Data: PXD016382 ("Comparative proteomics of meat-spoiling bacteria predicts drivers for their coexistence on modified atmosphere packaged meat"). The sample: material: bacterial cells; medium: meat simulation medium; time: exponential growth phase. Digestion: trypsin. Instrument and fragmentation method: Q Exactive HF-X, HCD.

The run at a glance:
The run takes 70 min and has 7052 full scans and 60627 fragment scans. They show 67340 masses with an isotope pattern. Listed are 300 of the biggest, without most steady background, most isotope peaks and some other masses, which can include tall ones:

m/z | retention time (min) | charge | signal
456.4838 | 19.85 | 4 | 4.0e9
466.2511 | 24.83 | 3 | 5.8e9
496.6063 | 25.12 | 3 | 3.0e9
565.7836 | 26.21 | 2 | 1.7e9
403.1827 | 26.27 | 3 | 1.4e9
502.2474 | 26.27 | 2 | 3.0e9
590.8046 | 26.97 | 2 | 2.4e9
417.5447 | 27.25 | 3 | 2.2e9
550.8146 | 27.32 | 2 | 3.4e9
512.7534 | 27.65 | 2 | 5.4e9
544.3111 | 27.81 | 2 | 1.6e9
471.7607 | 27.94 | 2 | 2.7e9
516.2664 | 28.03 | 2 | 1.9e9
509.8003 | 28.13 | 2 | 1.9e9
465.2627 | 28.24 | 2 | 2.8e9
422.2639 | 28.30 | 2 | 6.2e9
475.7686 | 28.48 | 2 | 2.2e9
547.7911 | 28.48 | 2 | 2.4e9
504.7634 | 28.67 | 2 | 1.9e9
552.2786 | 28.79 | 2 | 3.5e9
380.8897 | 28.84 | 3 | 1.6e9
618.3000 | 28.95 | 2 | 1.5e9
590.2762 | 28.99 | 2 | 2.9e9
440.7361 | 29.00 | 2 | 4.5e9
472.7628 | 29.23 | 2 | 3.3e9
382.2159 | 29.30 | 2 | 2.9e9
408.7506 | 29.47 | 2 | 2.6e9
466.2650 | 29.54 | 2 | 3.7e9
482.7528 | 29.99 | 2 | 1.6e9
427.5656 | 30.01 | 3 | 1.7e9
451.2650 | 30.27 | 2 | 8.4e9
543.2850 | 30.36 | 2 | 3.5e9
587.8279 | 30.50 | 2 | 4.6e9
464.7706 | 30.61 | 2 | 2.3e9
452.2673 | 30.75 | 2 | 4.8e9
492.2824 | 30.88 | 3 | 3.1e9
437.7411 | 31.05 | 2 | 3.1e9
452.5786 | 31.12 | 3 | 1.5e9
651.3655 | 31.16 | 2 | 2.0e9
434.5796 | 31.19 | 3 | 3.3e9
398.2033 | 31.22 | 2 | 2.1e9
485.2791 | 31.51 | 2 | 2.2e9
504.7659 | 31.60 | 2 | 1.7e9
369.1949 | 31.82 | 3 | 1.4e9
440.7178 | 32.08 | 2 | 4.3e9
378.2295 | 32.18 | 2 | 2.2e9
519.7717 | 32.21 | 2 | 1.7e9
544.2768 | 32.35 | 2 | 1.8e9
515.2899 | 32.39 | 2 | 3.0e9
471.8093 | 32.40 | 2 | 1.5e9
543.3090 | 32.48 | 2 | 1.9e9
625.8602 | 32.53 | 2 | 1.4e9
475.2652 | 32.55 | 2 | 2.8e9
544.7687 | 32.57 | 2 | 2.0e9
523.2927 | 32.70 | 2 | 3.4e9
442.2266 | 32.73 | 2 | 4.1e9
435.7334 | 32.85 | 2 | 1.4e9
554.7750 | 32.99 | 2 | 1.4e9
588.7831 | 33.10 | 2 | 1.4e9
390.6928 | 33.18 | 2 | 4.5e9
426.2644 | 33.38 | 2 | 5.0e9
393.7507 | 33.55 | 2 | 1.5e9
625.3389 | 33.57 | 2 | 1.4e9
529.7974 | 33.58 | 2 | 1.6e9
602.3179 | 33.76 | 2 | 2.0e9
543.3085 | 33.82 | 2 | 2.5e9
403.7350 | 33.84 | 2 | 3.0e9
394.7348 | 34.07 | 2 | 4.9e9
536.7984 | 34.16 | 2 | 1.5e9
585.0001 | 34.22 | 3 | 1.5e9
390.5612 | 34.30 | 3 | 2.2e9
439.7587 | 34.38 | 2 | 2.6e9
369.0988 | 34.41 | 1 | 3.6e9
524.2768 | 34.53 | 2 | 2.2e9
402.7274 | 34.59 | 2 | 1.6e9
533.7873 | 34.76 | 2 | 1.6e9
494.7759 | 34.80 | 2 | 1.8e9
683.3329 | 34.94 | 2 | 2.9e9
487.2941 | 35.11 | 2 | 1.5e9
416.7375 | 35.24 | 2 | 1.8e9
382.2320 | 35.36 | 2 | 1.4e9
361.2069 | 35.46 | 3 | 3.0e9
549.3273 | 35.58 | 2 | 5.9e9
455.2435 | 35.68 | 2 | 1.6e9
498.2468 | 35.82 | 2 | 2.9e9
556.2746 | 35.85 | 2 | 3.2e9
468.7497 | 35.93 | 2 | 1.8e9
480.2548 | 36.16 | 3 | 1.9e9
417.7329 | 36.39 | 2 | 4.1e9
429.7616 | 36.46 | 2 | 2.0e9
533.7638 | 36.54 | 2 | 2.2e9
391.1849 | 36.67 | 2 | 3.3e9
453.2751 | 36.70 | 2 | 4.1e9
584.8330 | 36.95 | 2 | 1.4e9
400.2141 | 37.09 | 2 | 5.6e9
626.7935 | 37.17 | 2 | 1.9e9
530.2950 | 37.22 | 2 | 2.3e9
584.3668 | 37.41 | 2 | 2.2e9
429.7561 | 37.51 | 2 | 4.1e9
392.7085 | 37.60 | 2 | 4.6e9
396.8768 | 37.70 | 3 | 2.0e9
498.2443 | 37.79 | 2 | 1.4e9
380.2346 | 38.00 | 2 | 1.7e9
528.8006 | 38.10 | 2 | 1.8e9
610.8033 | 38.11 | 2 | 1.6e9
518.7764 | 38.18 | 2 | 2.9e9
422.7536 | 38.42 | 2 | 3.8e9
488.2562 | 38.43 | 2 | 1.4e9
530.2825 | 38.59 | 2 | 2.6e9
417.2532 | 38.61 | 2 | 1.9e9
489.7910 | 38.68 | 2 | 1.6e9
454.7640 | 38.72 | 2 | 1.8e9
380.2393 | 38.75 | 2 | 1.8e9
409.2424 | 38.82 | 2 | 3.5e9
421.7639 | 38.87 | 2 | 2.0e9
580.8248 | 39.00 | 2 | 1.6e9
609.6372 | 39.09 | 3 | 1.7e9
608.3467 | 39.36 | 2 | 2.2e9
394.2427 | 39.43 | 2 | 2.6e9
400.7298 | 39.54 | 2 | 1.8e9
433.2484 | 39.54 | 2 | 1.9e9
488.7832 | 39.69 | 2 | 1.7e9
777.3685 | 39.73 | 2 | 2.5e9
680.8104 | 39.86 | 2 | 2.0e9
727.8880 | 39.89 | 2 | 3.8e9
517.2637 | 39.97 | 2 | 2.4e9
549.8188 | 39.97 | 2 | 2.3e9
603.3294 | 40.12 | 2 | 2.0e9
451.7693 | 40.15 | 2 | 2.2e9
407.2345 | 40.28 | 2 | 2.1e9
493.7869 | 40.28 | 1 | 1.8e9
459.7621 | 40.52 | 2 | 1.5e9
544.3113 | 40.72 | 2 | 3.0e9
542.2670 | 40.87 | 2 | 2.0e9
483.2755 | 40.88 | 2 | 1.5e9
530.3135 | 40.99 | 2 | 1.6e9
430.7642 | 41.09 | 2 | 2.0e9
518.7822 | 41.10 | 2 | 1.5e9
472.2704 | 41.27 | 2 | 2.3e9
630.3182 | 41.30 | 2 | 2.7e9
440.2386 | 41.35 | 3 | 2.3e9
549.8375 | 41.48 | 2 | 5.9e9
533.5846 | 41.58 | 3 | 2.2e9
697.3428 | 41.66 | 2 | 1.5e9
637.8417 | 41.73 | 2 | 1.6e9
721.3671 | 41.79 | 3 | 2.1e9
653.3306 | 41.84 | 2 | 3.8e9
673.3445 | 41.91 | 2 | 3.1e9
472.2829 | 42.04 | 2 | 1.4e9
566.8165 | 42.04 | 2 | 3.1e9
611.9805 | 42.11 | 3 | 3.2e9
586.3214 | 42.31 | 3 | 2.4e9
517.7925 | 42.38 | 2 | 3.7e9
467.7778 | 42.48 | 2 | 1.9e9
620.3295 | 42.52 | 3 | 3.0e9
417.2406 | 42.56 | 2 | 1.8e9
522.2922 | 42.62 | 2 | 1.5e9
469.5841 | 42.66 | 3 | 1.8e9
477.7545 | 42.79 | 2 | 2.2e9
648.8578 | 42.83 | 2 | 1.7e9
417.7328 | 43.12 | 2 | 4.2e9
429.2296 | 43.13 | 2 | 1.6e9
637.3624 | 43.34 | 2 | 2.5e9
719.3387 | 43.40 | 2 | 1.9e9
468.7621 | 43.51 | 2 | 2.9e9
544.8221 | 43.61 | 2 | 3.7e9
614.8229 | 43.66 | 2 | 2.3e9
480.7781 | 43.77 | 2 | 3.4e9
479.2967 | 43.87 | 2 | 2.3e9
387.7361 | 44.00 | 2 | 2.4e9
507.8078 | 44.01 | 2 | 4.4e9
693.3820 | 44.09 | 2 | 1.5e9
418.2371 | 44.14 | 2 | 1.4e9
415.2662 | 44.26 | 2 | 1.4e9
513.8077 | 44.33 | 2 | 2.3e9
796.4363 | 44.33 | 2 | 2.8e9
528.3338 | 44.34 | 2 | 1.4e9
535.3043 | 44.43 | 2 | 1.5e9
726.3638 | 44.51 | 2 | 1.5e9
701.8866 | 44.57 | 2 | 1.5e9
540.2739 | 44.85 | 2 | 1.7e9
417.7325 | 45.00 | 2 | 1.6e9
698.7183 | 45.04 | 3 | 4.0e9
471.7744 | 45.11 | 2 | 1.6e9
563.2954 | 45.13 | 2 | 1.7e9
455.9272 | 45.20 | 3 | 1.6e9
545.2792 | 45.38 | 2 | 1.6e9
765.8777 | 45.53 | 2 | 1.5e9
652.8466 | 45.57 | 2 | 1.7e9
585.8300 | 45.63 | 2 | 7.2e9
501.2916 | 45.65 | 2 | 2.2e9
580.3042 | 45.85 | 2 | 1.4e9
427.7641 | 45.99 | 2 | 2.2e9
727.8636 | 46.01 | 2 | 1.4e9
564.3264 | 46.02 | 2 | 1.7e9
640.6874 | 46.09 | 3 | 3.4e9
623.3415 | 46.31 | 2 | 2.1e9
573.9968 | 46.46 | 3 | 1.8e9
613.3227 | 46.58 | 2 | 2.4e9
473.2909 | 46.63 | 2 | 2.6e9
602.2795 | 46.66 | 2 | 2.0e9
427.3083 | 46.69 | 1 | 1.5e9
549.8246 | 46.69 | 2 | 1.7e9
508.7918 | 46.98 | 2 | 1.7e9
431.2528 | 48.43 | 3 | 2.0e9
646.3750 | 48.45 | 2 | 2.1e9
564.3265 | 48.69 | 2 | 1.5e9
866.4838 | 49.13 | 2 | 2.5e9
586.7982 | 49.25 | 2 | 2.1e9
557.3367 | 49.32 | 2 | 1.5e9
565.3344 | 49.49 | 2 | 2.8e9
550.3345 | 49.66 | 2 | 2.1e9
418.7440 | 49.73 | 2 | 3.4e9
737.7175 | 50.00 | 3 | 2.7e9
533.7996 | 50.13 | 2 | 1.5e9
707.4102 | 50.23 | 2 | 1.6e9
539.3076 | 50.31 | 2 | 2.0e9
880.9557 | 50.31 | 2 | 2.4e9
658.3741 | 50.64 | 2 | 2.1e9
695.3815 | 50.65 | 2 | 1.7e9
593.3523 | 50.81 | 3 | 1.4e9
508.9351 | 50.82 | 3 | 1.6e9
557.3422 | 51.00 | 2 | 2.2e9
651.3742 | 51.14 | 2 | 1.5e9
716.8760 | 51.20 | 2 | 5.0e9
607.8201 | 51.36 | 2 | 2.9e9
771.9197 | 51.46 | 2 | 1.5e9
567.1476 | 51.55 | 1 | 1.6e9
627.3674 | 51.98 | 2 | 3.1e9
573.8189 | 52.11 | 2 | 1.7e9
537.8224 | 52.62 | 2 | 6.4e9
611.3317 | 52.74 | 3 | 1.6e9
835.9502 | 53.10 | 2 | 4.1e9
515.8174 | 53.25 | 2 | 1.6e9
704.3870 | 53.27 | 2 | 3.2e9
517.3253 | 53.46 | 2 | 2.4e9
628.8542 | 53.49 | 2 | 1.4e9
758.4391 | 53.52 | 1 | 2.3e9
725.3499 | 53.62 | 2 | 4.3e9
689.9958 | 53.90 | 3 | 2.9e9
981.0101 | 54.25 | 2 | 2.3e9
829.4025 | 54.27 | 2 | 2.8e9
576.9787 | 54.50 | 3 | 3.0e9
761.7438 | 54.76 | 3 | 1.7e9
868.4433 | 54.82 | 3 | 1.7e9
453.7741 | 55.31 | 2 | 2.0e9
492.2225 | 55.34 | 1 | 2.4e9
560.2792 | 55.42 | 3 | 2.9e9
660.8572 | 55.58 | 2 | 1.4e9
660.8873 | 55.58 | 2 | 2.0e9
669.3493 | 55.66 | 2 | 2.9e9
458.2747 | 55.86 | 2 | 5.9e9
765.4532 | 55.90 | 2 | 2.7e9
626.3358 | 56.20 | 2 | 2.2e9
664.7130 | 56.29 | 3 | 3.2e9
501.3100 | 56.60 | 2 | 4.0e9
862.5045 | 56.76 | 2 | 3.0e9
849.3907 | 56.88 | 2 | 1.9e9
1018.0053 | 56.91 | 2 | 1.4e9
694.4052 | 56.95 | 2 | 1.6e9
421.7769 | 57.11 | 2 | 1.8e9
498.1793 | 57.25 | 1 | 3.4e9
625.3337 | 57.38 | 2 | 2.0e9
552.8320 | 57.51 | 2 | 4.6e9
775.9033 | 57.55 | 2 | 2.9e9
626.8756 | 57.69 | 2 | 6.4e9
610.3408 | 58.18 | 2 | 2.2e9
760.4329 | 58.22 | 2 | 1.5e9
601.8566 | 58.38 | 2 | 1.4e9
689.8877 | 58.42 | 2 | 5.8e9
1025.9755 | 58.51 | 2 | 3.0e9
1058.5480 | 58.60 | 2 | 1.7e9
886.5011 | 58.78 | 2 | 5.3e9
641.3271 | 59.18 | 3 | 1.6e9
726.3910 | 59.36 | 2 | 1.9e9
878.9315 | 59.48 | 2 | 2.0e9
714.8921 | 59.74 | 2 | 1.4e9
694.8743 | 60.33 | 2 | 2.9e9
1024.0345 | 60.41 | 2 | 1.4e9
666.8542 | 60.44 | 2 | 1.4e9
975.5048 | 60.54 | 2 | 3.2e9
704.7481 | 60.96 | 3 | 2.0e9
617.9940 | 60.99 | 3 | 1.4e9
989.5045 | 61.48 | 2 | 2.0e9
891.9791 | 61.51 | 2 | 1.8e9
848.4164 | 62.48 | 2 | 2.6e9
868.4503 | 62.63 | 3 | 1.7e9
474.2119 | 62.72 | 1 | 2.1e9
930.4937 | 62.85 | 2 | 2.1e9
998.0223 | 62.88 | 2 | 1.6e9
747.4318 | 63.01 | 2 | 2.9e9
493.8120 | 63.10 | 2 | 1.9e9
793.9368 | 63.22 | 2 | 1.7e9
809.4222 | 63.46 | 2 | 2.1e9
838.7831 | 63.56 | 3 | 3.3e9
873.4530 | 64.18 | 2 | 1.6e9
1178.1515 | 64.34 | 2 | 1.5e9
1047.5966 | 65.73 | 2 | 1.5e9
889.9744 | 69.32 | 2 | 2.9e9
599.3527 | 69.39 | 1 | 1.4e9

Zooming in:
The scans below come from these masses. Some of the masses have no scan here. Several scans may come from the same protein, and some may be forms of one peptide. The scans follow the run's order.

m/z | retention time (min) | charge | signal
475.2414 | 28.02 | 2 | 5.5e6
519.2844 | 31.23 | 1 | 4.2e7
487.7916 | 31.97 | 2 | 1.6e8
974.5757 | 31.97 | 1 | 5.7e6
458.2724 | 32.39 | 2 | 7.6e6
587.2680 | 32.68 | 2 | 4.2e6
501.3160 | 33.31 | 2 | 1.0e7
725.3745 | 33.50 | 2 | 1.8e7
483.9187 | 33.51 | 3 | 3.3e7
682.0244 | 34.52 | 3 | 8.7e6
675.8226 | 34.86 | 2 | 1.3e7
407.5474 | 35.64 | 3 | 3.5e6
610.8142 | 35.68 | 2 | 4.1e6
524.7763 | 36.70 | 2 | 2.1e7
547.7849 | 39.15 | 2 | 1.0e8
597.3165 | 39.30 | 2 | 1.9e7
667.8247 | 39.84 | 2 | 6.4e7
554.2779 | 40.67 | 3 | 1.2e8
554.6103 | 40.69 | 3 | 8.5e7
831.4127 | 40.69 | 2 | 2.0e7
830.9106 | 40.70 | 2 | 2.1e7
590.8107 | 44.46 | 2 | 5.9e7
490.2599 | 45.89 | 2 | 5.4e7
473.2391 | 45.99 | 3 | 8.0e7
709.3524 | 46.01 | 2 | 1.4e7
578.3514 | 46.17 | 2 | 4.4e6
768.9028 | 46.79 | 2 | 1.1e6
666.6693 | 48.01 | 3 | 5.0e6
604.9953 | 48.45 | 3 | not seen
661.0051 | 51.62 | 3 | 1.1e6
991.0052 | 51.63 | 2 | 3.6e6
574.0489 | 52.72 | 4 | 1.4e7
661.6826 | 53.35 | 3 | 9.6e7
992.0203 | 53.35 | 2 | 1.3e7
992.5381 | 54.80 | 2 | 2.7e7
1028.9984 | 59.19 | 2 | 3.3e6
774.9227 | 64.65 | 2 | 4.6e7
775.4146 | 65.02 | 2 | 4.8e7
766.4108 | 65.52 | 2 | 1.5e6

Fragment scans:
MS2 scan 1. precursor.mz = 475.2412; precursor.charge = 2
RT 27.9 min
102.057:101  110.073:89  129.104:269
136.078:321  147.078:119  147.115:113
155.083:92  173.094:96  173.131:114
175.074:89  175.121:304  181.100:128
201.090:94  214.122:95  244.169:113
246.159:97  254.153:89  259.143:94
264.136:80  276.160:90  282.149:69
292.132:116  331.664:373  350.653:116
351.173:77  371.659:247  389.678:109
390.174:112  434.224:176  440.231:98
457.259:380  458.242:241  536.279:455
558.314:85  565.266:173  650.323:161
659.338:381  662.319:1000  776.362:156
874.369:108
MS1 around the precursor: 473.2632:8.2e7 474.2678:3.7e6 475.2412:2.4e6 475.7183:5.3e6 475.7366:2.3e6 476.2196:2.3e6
ID: EAVNPYEK
Probability: 99%
From: Probable potassium transport system protein Kup (kup, A0AB35FW06)
Fragment matches: y4 536.28, immonium Y 136.08, y1-H2O 129.10, y5 650.32, y1 147.12, internal PYE 390.17, a1 102.06, a2 173.09, b2 201.09, y2 276.16, b3-H2O 282.15
Likely also present: SSNPMMQR [z=2] - b2 175.07, y1 175.12, y3 434.22, y4 565.27, y5 662.32, y6 776.36

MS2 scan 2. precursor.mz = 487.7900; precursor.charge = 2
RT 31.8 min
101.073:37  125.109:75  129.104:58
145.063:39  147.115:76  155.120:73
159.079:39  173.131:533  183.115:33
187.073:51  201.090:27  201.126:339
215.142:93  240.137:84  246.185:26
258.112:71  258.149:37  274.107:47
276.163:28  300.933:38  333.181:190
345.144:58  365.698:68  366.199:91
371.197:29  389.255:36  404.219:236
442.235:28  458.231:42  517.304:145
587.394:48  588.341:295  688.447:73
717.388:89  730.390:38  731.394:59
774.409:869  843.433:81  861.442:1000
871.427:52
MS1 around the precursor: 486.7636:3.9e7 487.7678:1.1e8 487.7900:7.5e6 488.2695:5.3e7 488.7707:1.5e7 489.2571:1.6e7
ID: TGQTVVITR
Probability: 90%
From: Glycoside hydrolase family 65 protein (KII88_08555, A0AB35G164)
Fragment matches: y6 688.45, y5 587.39, b2 159.08, immonium Q 101.07, y3 389.26

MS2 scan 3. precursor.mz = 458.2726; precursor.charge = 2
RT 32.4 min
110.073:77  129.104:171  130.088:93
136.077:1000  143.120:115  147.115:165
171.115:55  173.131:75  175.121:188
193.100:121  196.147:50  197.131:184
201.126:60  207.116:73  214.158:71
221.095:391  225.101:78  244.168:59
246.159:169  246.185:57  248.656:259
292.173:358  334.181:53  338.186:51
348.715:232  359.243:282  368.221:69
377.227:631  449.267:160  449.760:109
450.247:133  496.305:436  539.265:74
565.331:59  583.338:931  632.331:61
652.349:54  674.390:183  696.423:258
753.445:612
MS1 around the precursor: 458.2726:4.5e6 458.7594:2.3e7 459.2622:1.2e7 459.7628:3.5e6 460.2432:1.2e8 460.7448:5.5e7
ID: QISNNLVK
Probability: 90%
From: Probable potassium transport system protein Kup (kup, A0AB35FW06)
Fragment matches: y6 674.39, y1-H2O 129.10, y1 147.12, parent-H2O++ 449.27, parent-NH3++ 449.76, y1-NH3 130.09, b5-H2O 539.27, a2 214.16, y2 246.19, b6-H2O 652.35

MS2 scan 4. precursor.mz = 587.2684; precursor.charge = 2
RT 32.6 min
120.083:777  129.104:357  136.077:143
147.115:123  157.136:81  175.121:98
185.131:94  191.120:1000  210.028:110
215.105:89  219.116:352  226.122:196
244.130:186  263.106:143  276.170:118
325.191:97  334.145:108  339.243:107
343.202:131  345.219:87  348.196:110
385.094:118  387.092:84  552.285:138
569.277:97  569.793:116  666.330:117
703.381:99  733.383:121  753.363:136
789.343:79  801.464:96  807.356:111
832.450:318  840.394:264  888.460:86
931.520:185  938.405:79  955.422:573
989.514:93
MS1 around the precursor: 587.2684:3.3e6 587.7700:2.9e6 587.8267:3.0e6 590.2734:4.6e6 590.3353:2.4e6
ID: AFDSSNGFNSK
Probability: 99%
From: NCS2 family permease (KII88_09235, A0AB35G1M6)
Fragment matches: a2 191.12, immonium F 120.08, y9 955.42, y1-H2O 129.10, b2 219.12, y8 840.39, internal FD 263.11, y5 552.29, y7 753.36, y1 147.12, y6 666.33, y3 348.20, b3 334.15, y9-NH3 938.41
Likely also present: DKVVDATEAVK [z=2] - b3 343.20, y7 733.38, y8 832.45, y9 931.52

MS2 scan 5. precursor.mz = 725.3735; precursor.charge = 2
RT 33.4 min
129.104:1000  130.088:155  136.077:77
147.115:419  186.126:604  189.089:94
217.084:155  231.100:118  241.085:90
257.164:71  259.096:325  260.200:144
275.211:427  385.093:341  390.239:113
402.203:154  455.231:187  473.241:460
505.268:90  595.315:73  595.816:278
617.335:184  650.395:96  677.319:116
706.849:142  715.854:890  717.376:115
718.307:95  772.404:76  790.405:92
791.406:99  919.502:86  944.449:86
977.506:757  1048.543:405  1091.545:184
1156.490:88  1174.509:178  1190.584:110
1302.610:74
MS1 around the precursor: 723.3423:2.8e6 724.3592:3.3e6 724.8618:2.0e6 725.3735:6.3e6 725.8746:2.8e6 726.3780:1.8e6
ID: SEGKAPDDYQVIK
Probability: 99%
From: a variant or close relative of Glycoside hydrolase family 65 protein (KII88_08555, A0AB35G164)
Fragment matches: y1-H2O 129.10, y8 977.51, b5 473.24, y1 147.12, y9 1048.54, b5-H2O 455.23, y11++ 617.34, b2 217.08, y1-NH3 130.09, b4 402.20, y2 260.20, y5 650.40, a2 189.09, immonium Y 136.08, internal GKA 257.16

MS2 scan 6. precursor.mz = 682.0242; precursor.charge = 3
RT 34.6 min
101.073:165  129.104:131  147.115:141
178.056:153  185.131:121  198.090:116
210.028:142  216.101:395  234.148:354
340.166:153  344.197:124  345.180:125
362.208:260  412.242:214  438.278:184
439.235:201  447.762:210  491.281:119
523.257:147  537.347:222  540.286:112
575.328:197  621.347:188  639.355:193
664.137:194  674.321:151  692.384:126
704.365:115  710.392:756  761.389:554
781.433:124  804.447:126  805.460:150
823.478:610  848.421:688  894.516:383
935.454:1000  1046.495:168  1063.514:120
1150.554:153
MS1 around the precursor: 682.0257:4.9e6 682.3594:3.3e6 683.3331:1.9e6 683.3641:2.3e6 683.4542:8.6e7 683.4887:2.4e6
ID: TTHVTVALASQSSGENVQSK
Probability: 99%
From: a variant or close relative of Glycoside hydrolase family 65 protein (KII88_08555, A0AB35G164)
Fragment matches: y9 935.45, b7 710.39, y8 848.42, b8 823.48, y7 761.39, internal SQ 216.10, b9 894.52, y2 234.15, y3 362.21, b8++ 412.24, b9++ 447.76, b4 439.24, y5 575.33, b6 639.36, b6-H2O 621.35, y10-NH3 1046.50, immonium Q 101.07, y11 1150.55, b3 340.17, b8-H2O 805.46, y10-H2O++ 523.26, y1 147.12, y1-H2O 129.10, b7-H2O 692.38, y3-NH3 345.18, y3-H2O 344.20, internal AL 185.13, y10 1063.51, b10++ 491.28, internal SQ-H2O 198.09, y6 704.37, b5 540.29

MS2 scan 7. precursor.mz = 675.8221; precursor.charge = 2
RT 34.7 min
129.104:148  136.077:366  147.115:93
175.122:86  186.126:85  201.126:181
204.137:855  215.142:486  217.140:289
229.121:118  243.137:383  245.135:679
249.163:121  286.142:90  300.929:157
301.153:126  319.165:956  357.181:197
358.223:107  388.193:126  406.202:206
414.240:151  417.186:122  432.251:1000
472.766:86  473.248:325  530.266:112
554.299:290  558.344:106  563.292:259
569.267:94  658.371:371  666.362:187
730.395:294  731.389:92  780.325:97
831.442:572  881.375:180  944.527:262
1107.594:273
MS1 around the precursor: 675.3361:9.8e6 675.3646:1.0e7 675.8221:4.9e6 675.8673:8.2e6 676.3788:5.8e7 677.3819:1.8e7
ID: DIQITGDDAM(ox)QK
Probability: 90%
From: Glycoside hydrolase family 65 protein (KII88_08555, A0AB35G164)
Fragment matches: b3 357.18, a2 201.13, y8 881.38, y1-H2O 129.10, b2 229.12, y7 780.33, y1 147.12

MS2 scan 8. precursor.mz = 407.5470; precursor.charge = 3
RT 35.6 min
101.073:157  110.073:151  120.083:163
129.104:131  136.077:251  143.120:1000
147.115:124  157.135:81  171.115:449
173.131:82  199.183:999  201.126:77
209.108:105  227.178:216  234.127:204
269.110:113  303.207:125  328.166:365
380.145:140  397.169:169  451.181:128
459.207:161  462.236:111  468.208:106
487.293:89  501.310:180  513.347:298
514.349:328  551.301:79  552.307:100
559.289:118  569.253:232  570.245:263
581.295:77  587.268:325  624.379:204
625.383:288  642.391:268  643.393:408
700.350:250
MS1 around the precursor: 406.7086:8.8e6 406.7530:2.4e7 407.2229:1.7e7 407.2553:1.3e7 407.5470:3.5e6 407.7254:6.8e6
ID: LHTFYPSEAR
Probability: 60%
Competing matches: anything else, 40%
From: Probable potassium transport system protein Kup (kup, A0AB35FW06), if the peptide is right
Fragment matches: immonium Y 136.08, immonium F 120.08, immonium H 110.07, y5 559.29, y4 462.24

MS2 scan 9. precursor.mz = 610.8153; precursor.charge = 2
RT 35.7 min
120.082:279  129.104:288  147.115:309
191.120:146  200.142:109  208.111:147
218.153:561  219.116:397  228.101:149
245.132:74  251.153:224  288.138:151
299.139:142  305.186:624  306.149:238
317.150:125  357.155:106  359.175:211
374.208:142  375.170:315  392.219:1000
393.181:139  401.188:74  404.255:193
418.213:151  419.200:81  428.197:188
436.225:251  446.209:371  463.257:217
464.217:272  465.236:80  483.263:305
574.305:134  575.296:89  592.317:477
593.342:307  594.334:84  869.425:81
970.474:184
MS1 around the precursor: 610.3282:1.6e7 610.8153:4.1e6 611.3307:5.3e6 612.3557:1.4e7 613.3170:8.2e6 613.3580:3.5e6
ID: LHTFYPSEAR
Probability: 60%
Competing matches: anything else, 40%
From: Probable potassium transport system protein Kup (kup, A0AB35FW06), if the peptide is right
Fragment matches: immonium F 120.08, b2 251.15, y8 970.47, y7 869.43

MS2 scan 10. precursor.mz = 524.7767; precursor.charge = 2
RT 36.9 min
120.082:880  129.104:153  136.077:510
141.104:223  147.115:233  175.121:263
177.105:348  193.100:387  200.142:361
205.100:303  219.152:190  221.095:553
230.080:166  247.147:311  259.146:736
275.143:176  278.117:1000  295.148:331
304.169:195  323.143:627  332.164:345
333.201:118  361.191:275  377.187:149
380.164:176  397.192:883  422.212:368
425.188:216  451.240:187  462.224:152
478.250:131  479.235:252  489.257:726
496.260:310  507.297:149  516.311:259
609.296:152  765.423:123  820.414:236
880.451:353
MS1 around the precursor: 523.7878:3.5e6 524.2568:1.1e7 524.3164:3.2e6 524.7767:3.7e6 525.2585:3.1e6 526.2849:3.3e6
ID: APDDYQVIK
Probability: 99%
From: a variant or close relative of Glycoside hydrolase family 65 protein (KII88_08555, A0AB35G164)
Fragment matches: y8++ 489.26, immonium Y 136.08, y7 880.45, y1 147.12, a2 141.10, y1-H2O 129.10, y6 765.42

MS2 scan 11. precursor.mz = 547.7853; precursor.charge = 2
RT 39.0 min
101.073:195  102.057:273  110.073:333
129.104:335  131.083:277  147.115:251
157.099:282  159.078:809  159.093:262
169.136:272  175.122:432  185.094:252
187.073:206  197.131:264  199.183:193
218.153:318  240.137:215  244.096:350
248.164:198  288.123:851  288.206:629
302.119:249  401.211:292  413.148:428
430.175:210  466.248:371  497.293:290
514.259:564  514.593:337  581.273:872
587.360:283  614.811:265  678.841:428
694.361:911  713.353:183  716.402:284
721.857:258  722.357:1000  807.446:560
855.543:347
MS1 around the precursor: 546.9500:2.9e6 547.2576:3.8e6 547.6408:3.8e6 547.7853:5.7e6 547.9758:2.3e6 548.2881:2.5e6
ID: TGELIDQYR
Probability: 99%
From: Glycoside hydrolase family 65 protein (KII88_08555, A0AB35G164)
Fragment matches: y5 694.36, y4 581.27, b3 288.12, b2 159.08, y6 807.45, y1 175.12, y3 466.25, b4 401.21, a2 131.08, immonium E 102.06, immonium Q 101.07

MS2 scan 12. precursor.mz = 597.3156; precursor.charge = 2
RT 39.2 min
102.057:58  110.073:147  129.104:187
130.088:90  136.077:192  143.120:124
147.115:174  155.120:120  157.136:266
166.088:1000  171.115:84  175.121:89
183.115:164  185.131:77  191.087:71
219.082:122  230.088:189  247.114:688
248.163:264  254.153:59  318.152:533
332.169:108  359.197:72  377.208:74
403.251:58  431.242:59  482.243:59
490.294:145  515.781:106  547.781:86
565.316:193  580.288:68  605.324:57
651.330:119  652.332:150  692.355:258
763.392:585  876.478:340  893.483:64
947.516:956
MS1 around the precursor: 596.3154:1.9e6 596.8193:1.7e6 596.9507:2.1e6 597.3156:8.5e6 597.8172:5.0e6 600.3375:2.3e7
ID: VM(ox)ALASDLETK
Probability: 99%
From: Glycoside hydrolase family 65 protein (KII88_08555, A0AB35G164)
Fragment matches: y9 947.52, b2 247.11, y7 763.39, b3 318.15, y8 876.48, internal AL-CO 157.14, y2 248.16, y6 692.36, parent-CH4SO++ 565.32, y1-H2O 129.10, y1 147.12, b2-CH4SO 183.12, y4 490.29, internal M(ox)A 219.08, internal M(ox)AL 332.17, y10-CH4SO++ 515.78, y1-NH3 130.09, y10++ 547.78, internal AL 185.13, y3 377.21, y3-H2O 359.20, internal M(ox)A-CO 191.09, b3-CH4SO 254.15, b4 431.24, immonium E 102.06, y5 605.32

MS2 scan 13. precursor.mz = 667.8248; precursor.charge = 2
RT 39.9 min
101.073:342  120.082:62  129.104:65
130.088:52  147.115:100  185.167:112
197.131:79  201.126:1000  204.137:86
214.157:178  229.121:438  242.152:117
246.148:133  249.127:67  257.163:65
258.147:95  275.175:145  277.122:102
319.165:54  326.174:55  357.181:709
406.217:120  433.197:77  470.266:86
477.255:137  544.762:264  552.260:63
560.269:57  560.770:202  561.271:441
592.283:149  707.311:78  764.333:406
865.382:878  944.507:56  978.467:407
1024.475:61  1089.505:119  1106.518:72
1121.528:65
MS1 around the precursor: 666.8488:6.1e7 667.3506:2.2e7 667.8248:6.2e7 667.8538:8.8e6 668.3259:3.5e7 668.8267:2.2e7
Relative to scan 7, this peptide measures about 15.99 Da lighter. Recurring here: scan 7's b2, b3 and y1. Shifted by that mass: scan 7's y7 to 764.33, y8 to 865.38.
ID: DIQITGDDAMQK
Probability: 99%
From: Glycoside hydrolase family 65 protein (KII88_08555, A0AB35G164)
Fragment matches: a2 201.13, y8 865.38, b3 357.18, b2 229.12, y9 978.47, y7 764.33, immonium Q 101.07, y10-H2O++ 544.76, internal IQ-CO 214.16, y5 592.28, y2 275.18, y4 477.26, y3 406.22, y10-NH3 1089.51, internal IQ 242.15, y1 147.12, y2-NH3 258.15, b4 470.27, y6 707.31, y8++ 433.20, y10 1106.52, y1-H2O 129.10, y2-H2O 257.16, y1-NH3 130.09

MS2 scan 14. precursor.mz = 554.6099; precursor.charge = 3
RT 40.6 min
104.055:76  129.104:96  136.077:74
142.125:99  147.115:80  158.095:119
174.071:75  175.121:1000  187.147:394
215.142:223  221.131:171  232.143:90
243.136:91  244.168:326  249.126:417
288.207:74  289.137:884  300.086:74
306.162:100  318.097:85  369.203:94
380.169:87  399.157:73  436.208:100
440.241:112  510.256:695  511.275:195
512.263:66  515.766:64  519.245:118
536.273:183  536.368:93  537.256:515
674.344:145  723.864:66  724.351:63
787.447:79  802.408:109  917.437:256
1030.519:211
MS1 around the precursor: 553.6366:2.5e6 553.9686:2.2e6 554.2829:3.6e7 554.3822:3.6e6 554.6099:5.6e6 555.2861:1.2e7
ID: ITDDSVIDQYAAHGR with an M+1 precursor
Probability: 99%
From: Glycoside hydrolase family 65 protein (KII88_08555, A0AB35G164)
Fragment matches: y1 175.12, a2 187.15, y8 917.44, b2 215.14, y9 1030.52, y5 511.28, y6 674.34, y1-NH3 158.10, y4 440.24, y7 802.41, y3 369.20, y2 232.14, internal DDS 318.10, internal DDS-H2O 300.09, immonium Y 136.08, y9++ 515.77

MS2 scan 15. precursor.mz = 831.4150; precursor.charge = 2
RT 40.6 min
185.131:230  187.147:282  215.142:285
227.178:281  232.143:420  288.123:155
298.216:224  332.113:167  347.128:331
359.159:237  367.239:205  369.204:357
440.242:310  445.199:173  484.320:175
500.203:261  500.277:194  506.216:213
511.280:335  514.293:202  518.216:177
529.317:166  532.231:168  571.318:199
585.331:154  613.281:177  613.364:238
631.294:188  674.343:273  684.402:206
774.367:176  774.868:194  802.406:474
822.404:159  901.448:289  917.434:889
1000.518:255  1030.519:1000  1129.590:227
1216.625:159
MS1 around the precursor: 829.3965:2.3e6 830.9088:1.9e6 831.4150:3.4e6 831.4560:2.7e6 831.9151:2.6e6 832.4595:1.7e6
ID: ITDDSVIDQYAAHGR with an M+1 precursor
Probability: 99%
From: Glycoside hydrolase family 65 protein (KII88_08555, A0AB35G164)
Fragment matches: y9 1030.52, y8 917.43, y7 802.41, y2 232.14, y3 369.20, y5 511.28, y4 440.24, b2 215.14, a2 187.15, y6 674.34, y10 1129.59, y14++ isotope 774.87, y14++ 774.37, b4 445.20, b5 532.23, internal TDD 332.11, parent-NH3++ 822.40, y11 1216.63

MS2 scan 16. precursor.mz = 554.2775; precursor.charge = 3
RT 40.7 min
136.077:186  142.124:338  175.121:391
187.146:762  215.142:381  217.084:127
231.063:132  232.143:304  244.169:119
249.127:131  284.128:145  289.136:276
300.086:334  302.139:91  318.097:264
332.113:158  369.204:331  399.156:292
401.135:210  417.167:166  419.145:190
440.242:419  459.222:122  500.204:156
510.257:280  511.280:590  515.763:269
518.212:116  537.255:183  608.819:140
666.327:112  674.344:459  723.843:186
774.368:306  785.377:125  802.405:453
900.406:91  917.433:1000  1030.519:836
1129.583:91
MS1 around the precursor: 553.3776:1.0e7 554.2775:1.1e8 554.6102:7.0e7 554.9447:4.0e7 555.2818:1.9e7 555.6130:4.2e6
ID: ITDDSVIDQYAAHGR
Probability: 99%
From: Glycoside hydrolase family 65 protein (KII88_08555, A0AB35G164)
Fragment matches: y8 917.43, y9 1030.52, a2 187.15, y5 511.28, y6 674.34, y7 802.41, y4 440.24, y1 175.12, b2 215.14, internal DDS-H2O 300.09, y3 369.20, y14++ 774.37, y2 232.14, y9++ 515.76, internal DDS 318.10, internal TDDS 419.15, y13++ 723.84, immonium Y 136.08, internal DDSV 417.17, internal TDD 332.11, internal DSV-H2O 284.13, y11++ 608.82, internal DD 231.06, internal TD 217.08, y7-NH3 785.38, y8++ 459.22, y12++ 666.33, y8-NH3 900.41, internal DSV 302.14, y10 1129.58

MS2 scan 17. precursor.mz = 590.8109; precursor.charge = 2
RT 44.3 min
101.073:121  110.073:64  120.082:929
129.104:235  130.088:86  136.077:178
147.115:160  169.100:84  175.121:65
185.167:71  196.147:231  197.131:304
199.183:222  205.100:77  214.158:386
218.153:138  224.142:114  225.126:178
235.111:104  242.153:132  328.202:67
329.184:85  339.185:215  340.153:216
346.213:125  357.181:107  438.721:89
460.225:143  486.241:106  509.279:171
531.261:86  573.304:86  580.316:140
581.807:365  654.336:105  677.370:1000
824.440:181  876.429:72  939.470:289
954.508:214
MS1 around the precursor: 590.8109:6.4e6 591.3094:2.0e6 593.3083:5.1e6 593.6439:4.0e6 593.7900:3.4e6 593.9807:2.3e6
ID: QLDFPAYQAK
Probability: 99%
From: a variant or close relative of Glycoside hydrolase family 65 protein (KII88_08555, A0AB35G164)
Fragment matches: y6 677.37, immonium F 120.08, a2 214.16, parent-H2O++ 581.81, y8 939.47, y1-H2O 129.10, b3-NH3 340.15, y6++ 339.19, y7 824.44, b2-NH3 225.13, immonium Y 136.08, y4 509.28, y1 147.12, internal PAYQ 460.23, y5 580.32, y2 218.15, b2 242.15, y3 346.21, a1 101.07, b2-H2O 224.14, b3 357.18, b4-H2O 486.24, b6-H2O 654.34, internal AY 235.11, internal PAYQA 531.26, y1-NH3 130.09, a3 329.18, internal PA 169.10, y3-H2O 328.20

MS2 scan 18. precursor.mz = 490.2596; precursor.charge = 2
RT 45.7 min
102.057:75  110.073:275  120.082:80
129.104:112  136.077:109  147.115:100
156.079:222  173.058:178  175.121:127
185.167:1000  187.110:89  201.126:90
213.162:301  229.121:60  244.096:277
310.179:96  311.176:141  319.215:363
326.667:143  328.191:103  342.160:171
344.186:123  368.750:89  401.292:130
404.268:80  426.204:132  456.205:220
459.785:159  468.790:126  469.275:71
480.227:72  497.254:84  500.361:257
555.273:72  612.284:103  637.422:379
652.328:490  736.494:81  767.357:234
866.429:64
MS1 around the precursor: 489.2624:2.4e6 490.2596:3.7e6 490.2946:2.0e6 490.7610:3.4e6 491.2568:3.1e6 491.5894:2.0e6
ID: IVDPVNWH
Probability: 99%
From: Glycoside hydrolase family 65 protein (KII88_08555, A0AB35G164)
Fragment matches: a2 185.17, y5 652.33, b2 213.16, immonium H 110.07, y6 767.36, y1 156.08, y3 456.21, y2 342.16, y5++ 326.67, internal PVN 311.18, internal DPVN 426.20, b3 328.19, b3-H2O 310.18, internal PVNW 497.25, y4 555.27, y7 866.43

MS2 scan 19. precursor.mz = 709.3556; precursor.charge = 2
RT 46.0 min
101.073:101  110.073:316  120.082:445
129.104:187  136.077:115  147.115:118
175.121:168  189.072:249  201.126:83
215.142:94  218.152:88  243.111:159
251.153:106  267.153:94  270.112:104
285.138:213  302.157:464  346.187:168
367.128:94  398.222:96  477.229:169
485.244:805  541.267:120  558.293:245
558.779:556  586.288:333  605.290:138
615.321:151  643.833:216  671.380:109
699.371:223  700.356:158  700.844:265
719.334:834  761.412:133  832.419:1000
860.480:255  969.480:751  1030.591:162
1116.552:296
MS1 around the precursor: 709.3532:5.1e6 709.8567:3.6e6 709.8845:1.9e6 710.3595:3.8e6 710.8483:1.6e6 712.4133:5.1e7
ID: MGIFHLNQMGNR
Probability: 99%
From: Glycoside hydrolase family 65 protein (KII88_08555, A0AB35G164)
Fragment matches: y7 832.42, y6 719.33, y8++ 485.24, y8 969.48, y9++ 558.78, b3 302.16, immonium F 120.08, b5 586.29, immonium H 110.07, y9 1116.55, parent-NH3++ 700.84, b2 189.07, a5 558.29, b6 699.37, y11++ 643.83, internal FH 285.14, y4 477.23, y1 175.12, y3 346.19, internal NQ 243.11, y10++ 615.32, y5 605.29, a6 671.38, internal HL 251.15, immonium Q 101.07, internal IFH 398.22

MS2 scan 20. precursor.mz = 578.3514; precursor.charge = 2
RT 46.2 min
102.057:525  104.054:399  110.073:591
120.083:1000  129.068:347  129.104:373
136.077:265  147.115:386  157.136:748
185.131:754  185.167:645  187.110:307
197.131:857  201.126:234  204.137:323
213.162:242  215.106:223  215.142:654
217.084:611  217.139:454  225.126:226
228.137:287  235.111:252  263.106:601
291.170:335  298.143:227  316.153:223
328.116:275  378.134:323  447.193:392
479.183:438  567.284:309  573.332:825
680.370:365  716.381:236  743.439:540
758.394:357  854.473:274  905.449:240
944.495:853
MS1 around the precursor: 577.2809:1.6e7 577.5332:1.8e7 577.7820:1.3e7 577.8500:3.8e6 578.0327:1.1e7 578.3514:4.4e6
ID: AIVQGIPSELK with an M+1 precursor
Probability: 70%
Competing matches: anything else, 30%
From: NCS2 family permease (KII88_09235, A0AB35G1M6), if the peptide is right
Fragment matches: y5 573.33, b2 185.13, a2 157.14, y7 743.44, y1 147.12, y1-H2O 129.10, y8-NH3 854.47

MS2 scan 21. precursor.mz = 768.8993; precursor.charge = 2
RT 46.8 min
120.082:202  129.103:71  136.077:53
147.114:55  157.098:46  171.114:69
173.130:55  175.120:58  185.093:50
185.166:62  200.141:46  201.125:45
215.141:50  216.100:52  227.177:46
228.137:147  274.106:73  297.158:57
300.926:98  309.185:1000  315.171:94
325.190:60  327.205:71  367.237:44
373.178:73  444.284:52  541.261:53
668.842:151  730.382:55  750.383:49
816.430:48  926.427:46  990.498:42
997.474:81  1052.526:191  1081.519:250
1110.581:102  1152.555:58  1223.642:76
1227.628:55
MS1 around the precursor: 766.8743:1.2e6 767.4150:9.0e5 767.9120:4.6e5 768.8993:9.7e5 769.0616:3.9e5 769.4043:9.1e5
ID: VTPSYDVDLTVEAK
Probability: 60%
Competing matches: anything else, 40%
From: Glycoside hydrolase family 65 protein (KII88_08555, A0AB35G164), if the peptide is right
Fragment matches: y12++ 668.84, y1-H2O 129.10, y10 1152.56, a2 173.13, y1 147.11, immonium Y 136.08, y2-H2O 200.14, b2 201.13

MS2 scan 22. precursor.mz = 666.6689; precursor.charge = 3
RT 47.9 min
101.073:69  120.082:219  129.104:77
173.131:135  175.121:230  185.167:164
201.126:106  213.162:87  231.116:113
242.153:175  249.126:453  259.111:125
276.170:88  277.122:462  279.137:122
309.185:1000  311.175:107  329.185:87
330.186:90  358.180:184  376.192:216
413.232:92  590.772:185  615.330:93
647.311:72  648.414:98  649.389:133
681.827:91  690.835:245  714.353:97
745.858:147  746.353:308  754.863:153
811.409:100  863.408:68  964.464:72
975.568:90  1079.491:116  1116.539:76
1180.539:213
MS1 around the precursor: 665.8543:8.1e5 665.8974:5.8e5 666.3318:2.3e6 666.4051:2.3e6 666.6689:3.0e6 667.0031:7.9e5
ID: EFVIQSITDTTM(ox)TTHTR with an M+1 precursor
Probability: 99%
From: Glycoside hydrolase family 65 protein (KII88_08555, A0AB35G164)
Fragment matches: b2 277.12, a2 249.13, y13-NH3++ 746.35, y12++ 690.84, y1 175.12, immonium F 120.08, b3 376.19, y10 1180.54, y10++ 590.77, b3-H2O 358.18, internal IQ 242.15, internal VI-CO 185.17, y13++ 754.86, y13-H2O++ 745.86, internal SI-CO 173.13, b2-H2O 259.11, y9 1079.49, internal IQS-H2O 311.18, internal SI 201.13, y14++ 811.41, y5 615.33, y3 413.23, y12-H2O++ 681.83, y2 276.17, internal VI 213.16, internal IQS 329.19, y10-CH4SO 1116.54, y11++ 647.31, y8 964.46, immonium Q 101.07, y7 863.41

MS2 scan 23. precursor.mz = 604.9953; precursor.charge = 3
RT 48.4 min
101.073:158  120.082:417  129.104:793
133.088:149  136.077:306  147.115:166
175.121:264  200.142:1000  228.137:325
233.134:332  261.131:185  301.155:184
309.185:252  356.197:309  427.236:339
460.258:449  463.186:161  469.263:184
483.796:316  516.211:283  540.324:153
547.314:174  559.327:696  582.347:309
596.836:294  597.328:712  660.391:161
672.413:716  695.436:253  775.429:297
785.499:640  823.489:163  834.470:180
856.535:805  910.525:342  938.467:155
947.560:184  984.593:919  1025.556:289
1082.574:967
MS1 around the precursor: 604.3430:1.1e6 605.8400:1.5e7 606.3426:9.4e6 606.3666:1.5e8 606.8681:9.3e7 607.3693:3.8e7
ID: FKVTPSYDVDLTVEAK with an M+1 precursor
Probability: 90%
From: Glycoside hydrolase family 65 protein (KII88_08555, A0AB35G164)
Fragment matches: y2-H2O 200.14, y1-H2O 129.10, immonium F 120.08, immonium Y 136.08, y7 775.43, y5 547.31, y1 147.12, y6 660.39, b8 938.47

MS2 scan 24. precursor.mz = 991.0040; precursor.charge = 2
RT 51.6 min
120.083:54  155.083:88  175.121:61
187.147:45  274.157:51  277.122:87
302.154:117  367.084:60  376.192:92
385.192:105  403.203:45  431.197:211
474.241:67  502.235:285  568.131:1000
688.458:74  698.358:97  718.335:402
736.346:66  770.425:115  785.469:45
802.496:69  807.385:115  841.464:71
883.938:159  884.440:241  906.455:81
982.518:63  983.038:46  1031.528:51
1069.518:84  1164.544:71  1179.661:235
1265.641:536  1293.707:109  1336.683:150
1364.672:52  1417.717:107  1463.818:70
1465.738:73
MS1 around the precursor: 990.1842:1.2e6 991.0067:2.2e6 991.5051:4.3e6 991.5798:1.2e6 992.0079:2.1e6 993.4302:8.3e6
ID: EFVIQSITDTTMTTHTR
Probability: 90%
From: Glycoside hydrolase family 65 protein (KII88_08555, A0AB35G164)
Fragment matches: b3 376.19, b2 277.12, y10 1164.54, y1 175.12, immonium F 120.08, y12 1364.67

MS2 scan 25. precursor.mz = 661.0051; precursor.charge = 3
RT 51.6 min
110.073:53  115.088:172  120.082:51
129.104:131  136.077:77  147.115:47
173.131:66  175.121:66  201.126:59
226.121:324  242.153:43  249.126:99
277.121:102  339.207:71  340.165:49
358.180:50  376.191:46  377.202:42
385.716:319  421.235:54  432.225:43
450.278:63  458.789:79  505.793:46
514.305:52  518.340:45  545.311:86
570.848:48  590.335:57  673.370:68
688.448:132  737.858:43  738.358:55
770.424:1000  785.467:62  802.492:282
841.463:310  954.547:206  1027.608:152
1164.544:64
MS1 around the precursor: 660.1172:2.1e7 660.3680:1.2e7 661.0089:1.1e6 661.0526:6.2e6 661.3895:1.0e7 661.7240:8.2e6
Same neutral mass as scan 24, in a different charge state and at about the same time. Recurring here: scan 24's b2, b3, y1 and y10.
ID: EFVIQSITDTTMTTHTR
Probability: 90%
From: Glycoside hydrolase family 65 protein (KII88_08555, A0AB35G164)
Fragment matches: b2 277.12, a2 249.13, y1 175.12, y10 1164.54, y13-NH3++ 738.36, immonium H 110.07, immonium F 120.08, b3-H2O 358.18, b3 376.19, y13-H2O++ 737.86

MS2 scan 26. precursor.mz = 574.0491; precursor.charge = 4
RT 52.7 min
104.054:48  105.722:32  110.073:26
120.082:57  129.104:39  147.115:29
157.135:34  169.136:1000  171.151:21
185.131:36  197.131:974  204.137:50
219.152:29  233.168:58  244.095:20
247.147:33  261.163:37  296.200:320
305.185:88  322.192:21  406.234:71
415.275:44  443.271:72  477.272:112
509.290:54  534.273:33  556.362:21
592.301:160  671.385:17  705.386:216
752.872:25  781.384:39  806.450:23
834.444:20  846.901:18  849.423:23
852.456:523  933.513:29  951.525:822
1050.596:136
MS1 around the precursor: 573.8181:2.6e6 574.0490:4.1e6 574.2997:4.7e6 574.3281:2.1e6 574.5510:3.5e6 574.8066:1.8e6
ID: FIIAGVMGPNEFHEEIPGAHK
Probability: 90%
From: a variant or close relative of Glycoside hydrolase family 65 protein (KII88_08555, A0AB35G164)
Fragment matches: a2 233.17, immonium F 120.08, y5 509.29, immonium M 104.05, y14++ 781.38, y1-H2O 129.10, b2 261.16, y1 147.12, immonium H 110.07, y13++ 752.87, y15++ 846.90

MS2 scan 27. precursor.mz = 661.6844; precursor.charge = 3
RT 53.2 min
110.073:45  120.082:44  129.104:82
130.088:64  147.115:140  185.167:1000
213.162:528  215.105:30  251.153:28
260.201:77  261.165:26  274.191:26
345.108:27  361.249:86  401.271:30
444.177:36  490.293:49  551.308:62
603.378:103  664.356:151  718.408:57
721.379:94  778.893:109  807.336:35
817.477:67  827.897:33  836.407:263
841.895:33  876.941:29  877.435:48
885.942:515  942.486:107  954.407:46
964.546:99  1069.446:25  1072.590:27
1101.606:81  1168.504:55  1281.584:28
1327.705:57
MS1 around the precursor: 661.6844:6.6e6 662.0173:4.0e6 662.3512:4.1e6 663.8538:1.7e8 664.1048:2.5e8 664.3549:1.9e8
ID: VLVDDNPEHFVDIETIK
Probability: 99%
From: Glycoside hydrolase family 65 protein (KII88_08555, A0AB35G164)
Fragment matches: a2 185.17, b2 213.16, y15++ 885.94, y14++ 836.41, y11++ 664.36, y1 147.12, y13++ 778.89, y16++ 942.49, y5 603.38, y8 964.55, y12++ 721.38, y3 361.25, y1-H2O 129.10, y9 1101.61, y2 260.20, y7 817.48, y1-NH3 130.09, y9++ 551.31, y11 1327.71, y6 718.41, y4 490.29, y15-NH3++ 877.44, immonium H 110.07, immonium F 120.08, internal VDDN 444.18, y14-NH3++ 827.90, internal VD 215.11, y15-H2O++ 876.94, internal DDN 345.11

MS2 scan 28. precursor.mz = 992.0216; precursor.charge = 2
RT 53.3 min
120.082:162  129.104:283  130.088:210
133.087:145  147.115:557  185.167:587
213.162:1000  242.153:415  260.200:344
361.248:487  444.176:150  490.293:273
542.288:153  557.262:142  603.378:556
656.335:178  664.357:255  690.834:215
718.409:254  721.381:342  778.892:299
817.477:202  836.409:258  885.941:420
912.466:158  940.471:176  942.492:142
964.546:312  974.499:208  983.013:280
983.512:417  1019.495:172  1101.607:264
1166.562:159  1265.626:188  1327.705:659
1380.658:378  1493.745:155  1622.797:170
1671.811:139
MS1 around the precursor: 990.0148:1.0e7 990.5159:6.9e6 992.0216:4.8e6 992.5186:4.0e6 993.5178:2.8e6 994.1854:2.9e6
Same neutral mass as scan 27, in a different charge state and at about the same time. Recurring here: that scan's y9, y11, y11++, y12++, y13++, y14++, y15++ and y16++.
ID: VLVDDNPEHFVDIETIK
Probability: 99%
From: Glycoside hydrolase family 65 protein (KII88_08555, A0AB35G164)
Fragment matches: b2 213.16, y11 1327.71, a2 185.17, y1 147.12, y5 603.38, y3 361.25, y15++ 885.94, parent-NH3++ 983.51, b12 1380.66, y2 260.20, y12++ 721.38, y8 964.55, y13++ 778.89, y1-H2O 129.10, parent-H2O++ 983.01, y4 490.29, y9 1101.61, y14++ 836.41, y11++ 664.36, y6 718.41, b12++ 690.83, y1-NH3 130.09, y7 817.48, b11 1265.63, b6 656.34, b9 1019.50, b14 1622.80, immonium F 120.08, b10 1166.56, b13 1493.75, b5 542.29, internal VDDN 444.18, y16++ 942.49, y14 1671.81

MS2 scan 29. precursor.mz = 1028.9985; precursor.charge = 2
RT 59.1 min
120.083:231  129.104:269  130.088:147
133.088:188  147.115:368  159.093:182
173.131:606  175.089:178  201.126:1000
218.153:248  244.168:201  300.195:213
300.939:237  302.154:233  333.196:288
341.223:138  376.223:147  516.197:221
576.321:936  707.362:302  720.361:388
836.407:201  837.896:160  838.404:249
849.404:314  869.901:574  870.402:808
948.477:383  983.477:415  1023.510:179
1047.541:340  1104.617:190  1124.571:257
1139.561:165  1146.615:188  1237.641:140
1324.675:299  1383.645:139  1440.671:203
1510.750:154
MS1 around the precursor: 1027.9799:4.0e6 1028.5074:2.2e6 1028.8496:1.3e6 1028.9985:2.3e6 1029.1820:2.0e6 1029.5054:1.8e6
ID: MAENTWSLTYDDIVDGVK
Probability: 90%
From: Glycoside hydrolase family 65 protein (KII88_08555, A0AB35G164)
Fragment matches: y1 147.12, y12 1324.68, y1-H2O 129.10, immonium W 159.09, y9 1023.51, a2 175.09, y13 1510.75, y1-NH3 130.09, y11 1237.64

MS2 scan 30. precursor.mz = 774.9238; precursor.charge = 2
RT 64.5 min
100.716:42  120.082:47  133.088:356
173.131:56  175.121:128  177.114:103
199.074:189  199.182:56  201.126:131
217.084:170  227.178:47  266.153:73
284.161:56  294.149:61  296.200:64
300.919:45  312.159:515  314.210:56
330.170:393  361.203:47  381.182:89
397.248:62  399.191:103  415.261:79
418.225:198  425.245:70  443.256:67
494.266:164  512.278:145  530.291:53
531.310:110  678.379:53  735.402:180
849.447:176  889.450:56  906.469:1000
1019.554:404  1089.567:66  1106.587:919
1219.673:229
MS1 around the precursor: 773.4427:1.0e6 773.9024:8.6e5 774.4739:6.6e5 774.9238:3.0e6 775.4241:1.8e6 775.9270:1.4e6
ID: ESLLSLGNGFLGWR
Probability: 99%
From: Glycoside hydrolase family 65 protein (KII88_08555, A0AB35G164)
Fragment matches: y8 906.47, y10 1106.59, b3-H2O 312.16, y9 1019.55, b3 330.17, y11 1219.67, y3 418.23, b2-H2O 199.07, y6 735.40, y7 849.45, b2 217.08, b5-H2O 512.28, internal SL 201.13, y1 175.12, y4 531.31, a4 415.26, b4-H2O 425.25, b4 443.26, y10-NH3 1089.57, internal SLL-H2O 296.20, internal SL-CO 173.13, internal SLL 314.21, internal LL-CO 199.18, y8-NH3 889.45, b5 530.29, y5 678.38, y2 361.20, internal LL 227.18, immonium F 120.08

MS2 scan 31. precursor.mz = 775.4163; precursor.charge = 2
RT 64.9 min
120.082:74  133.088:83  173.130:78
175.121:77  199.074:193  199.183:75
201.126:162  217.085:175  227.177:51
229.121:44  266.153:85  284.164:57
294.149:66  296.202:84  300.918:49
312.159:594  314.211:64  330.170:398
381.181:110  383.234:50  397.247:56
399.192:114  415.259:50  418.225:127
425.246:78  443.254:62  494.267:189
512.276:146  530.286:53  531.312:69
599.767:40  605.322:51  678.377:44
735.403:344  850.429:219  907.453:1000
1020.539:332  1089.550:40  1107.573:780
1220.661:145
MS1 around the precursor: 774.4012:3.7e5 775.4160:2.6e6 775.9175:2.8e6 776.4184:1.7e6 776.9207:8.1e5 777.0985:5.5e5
Against scan 30, this peptide measures about 0.98 Da heavier. Recurring here: that scan's b3, b4, b5, y1, y3, y4, y5 and y6. Shifted by that mass: scan 30's y7 to 850.43, y8 to 907.45, y9 to 1020.54, y10 to 1107.57, y11 to 1220.66.
ID: ESLLSLGN(deam)GFLGWR
Probability: 99%
From: Glycoside hydrolase family 65 protein (KII88_08555, A0AB35G164)
Fragment matches: y8 907.45, y10 1107.57, b3-H2O 312.16, b3 330.17, y6 735.40, y9 1020.54, y7 850.43, b2-H2O 199.07, b2 217.09, internal SL 201.13, b5-H2O 512.28, y11 1220.66, y3 418.23, internal SLL-H2O 296.20, internal SL-CO 173.13, b4-H2O 425.25, y1 175.12, internal LL-CO 199.18, immonium F 120.08, y4 531.31, internal SLL 314.21, b4 443.25, b5 530.29, internal LL 227.18, a4 415.26, y5 678.38

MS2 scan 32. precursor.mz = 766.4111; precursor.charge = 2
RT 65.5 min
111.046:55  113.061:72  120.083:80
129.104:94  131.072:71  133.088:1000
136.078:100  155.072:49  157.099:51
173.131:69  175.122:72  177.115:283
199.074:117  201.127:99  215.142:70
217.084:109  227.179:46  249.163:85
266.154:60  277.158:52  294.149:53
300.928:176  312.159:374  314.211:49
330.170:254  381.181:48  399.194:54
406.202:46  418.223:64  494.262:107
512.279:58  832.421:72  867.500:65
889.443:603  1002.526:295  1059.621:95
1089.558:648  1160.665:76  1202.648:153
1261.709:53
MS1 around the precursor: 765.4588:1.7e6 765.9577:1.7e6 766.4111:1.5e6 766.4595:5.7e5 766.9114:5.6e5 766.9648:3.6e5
Against scan 30, this peptide measures about 17.03 Da lighter. Recurring here: scan 30's b2, b3, y1 and y3. Moved by the same mass: that scan's y7 to 832.42, y8 to 889.44, y9 to 1002.53, y10 to 1089.56, y11 to 1202.65.
ID: ESLLSLGN(-nh3)GFLGWR
Probability: 70%
Competing matches: anything else, 30%
From: Glycoside hydrolase family 65 protein (KII88_08555, A0AB35G164), if the peptide is right
Fragment matches: y10 1089.56, y8 889.44, b3-H2O 312.16, y9 1002.53, b3 330.17, y11 1202.65, b2-H2O 199.07, b2 217.08, internal SL 201.13, immonium F 120.08, y1 175.12, y7 832.42, internal SL-CO 173.13, y3 418.22, b5-H2O 512.28, internal SLL 314.21, internal LL 227.18

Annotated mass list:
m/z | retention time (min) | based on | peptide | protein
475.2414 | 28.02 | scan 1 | EAVNPYEK | kup
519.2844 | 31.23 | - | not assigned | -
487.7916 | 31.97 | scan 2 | TGQTVVITR | Glycoside hydrolase family 65 protein (A0AB35G164)
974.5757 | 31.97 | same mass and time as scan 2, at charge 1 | TGQTVVITR | Glycoside hydrolase family 65 protein (A0AB35G164)
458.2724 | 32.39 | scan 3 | QISNNLVK | kup
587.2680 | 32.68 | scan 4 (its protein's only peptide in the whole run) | AFDSSNGFNSK | NCS2 family permease (A0AB35G1M6) (rests on one peptide)
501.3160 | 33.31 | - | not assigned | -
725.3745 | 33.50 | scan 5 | SEGKAPDDYQVIK | a variant or close relative of Glycoside hydrolase family 65 protein (A0AB35G164)
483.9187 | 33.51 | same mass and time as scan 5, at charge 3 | SEGKAPDDYQVIK | a variant or close relative of Glycoside hydrolase family 65 protein (A0AB35G164)
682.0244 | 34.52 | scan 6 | TTHVTVALASQSSGENVQSK | a variant or close relative of Glycoside hydrolase family 65 protein (A0AB35G164)
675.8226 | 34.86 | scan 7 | DIQITGDDAM(ox)QK | Glycoside hydrolase family 65 protein (A0AB35G164)
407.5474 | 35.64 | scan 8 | LHTFYPSEAR (uncertain) | kup, if the peptide is right
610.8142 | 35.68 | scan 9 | LHTFYPSEAR (uncertain) | kup, if the peptide is right
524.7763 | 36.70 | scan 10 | APDDYQVIK | a variant or close relative of Glycoside hydrolase family 65 protein (A0AB35G164)
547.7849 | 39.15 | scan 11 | TGELIDQYR | Glycoside hydrolase family 65 protein (A0AB35G164)
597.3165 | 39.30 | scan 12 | VM(ox)ALASDLETK | Glycoside hydrolase family 65 protein (A0AB35G164)
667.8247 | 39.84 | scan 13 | DIQITGDDAMQK | Glycoside hydrolase family 65 protein (A0AB35G164)
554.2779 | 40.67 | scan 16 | ITDDSVIDQYAAHGR | Glycoside hydrolase family 65 protein (A0AB35G164)
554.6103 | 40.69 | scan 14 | ITDDSVIDQYAAHGR with an M+1 precursor | Glycoside hydrolase family 65 protein (A0AB35G164)
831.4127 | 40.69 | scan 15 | ITDDSVIDQYAAHGR with an M+1 precursor | Glycoside hydrolase family 65 protein (A0AB35G164)
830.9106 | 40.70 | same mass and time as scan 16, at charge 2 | ITDDSVIDQYAAHGR | Glycoside hydrolase family 65 protein (A0AB35G164)
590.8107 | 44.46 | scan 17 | QLDFPAYQAK | a variant or close relative of Glycoside hydrolase family 65 protein (A0AB35G164)
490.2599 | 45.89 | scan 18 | IVDPVNWH | Glycoside hydrolase family 65 protein (A0AB35G164)
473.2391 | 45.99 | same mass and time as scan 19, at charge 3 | MGIFHLNQMGNR | Glycoside hydrolase family 65 protein (A0AB35G164)
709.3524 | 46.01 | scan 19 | MGIFHLNQMGNR | Glycoside hydrolase family 65 protein (A0AB35G164)
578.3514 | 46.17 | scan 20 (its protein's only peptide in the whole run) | AIVQGIPSELK with an M+1 precursor (uncertain) | NCS2 family permease (A0AB35G1M6), if the peptide is right (rests on one peptide)
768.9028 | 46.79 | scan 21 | VTPSYDVDLTVEAK (uncertain) | Glycoside hydrolase family 65 protein (A0AB35G164), if the peptide is right
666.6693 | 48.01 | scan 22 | EFVIQSITDTTM(ox)TTHTR with an M+1 precursor | Glycoside hydrolase family 65 protein (A0AB35G164)
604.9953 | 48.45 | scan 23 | FKVTPSYDVDLTVEAK with an M+1 precursor | Glycoside hydrolase family 65 protein (A0AB35G164)
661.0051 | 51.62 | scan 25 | EFVIQSITDTTMTTHTR | Glycoside hydrolase family 65 protein (A0AB35G164)
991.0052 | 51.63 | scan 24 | EFVIQSITDTTMTTHTR | Glycoside hydrolase family 65 protein (A0AB35G164)
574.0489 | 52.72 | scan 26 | FIIAGVMGPNEFHEEIPGAHK | a variant or close relative of Glycoside hydrolase family 65 protein (A0AB35G164)
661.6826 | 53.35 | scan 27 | VLVDDNPEHFVDIETIK | Glycoside hydrolase family 65 protein (A0AB35G164)
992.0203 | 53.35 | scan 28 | VLVDDNPEHFVDIETIK | Glycoside hydrolase family 65 protein (A0AB35G164)
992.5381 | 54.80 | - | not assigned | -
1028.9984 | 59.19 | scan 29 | MAENTWSLTYDDIVDGVK | Glycoside hydrolase family 65 protein (A0AB35G164)
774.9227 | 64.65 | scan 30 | ESLLSLGNGFLGWR | Glycoside hydrolase family 65 protein (A0AB35G164)
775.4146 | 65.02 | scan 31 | ESLLSLGN(deam)GFLGWR | Glycoside hydrolase family 65 protein (A0AB35G164)
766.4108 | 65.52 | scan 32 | ESLLSLGN(-nh3)GFLGWR (uncertain) | Glycoside hydrolase family 65 protein (A0AB35G164), if the peptide is right

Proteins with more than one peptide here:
- Scans 1 and 3: 2 peptides of Probable potassium transport system protein Kup (kup, A0AB35FW06). These scans cover residues 526-533 and 566-573 of its 679 residues. Scans 8 and 9 may belong here too.
- Scans 2, 5, 6, 7, 10, 11, 12, 13, 14, 15, 16, 17, 18, 19, 22, 23, 24, 25, 26, 27, 28, 29, 30 and 31: 17 peptides of Glycoside hydrolase family 65 protein (KII88_08555, A0AB35G164) or of its close relatives. Scans 21 and 32 may belong here too.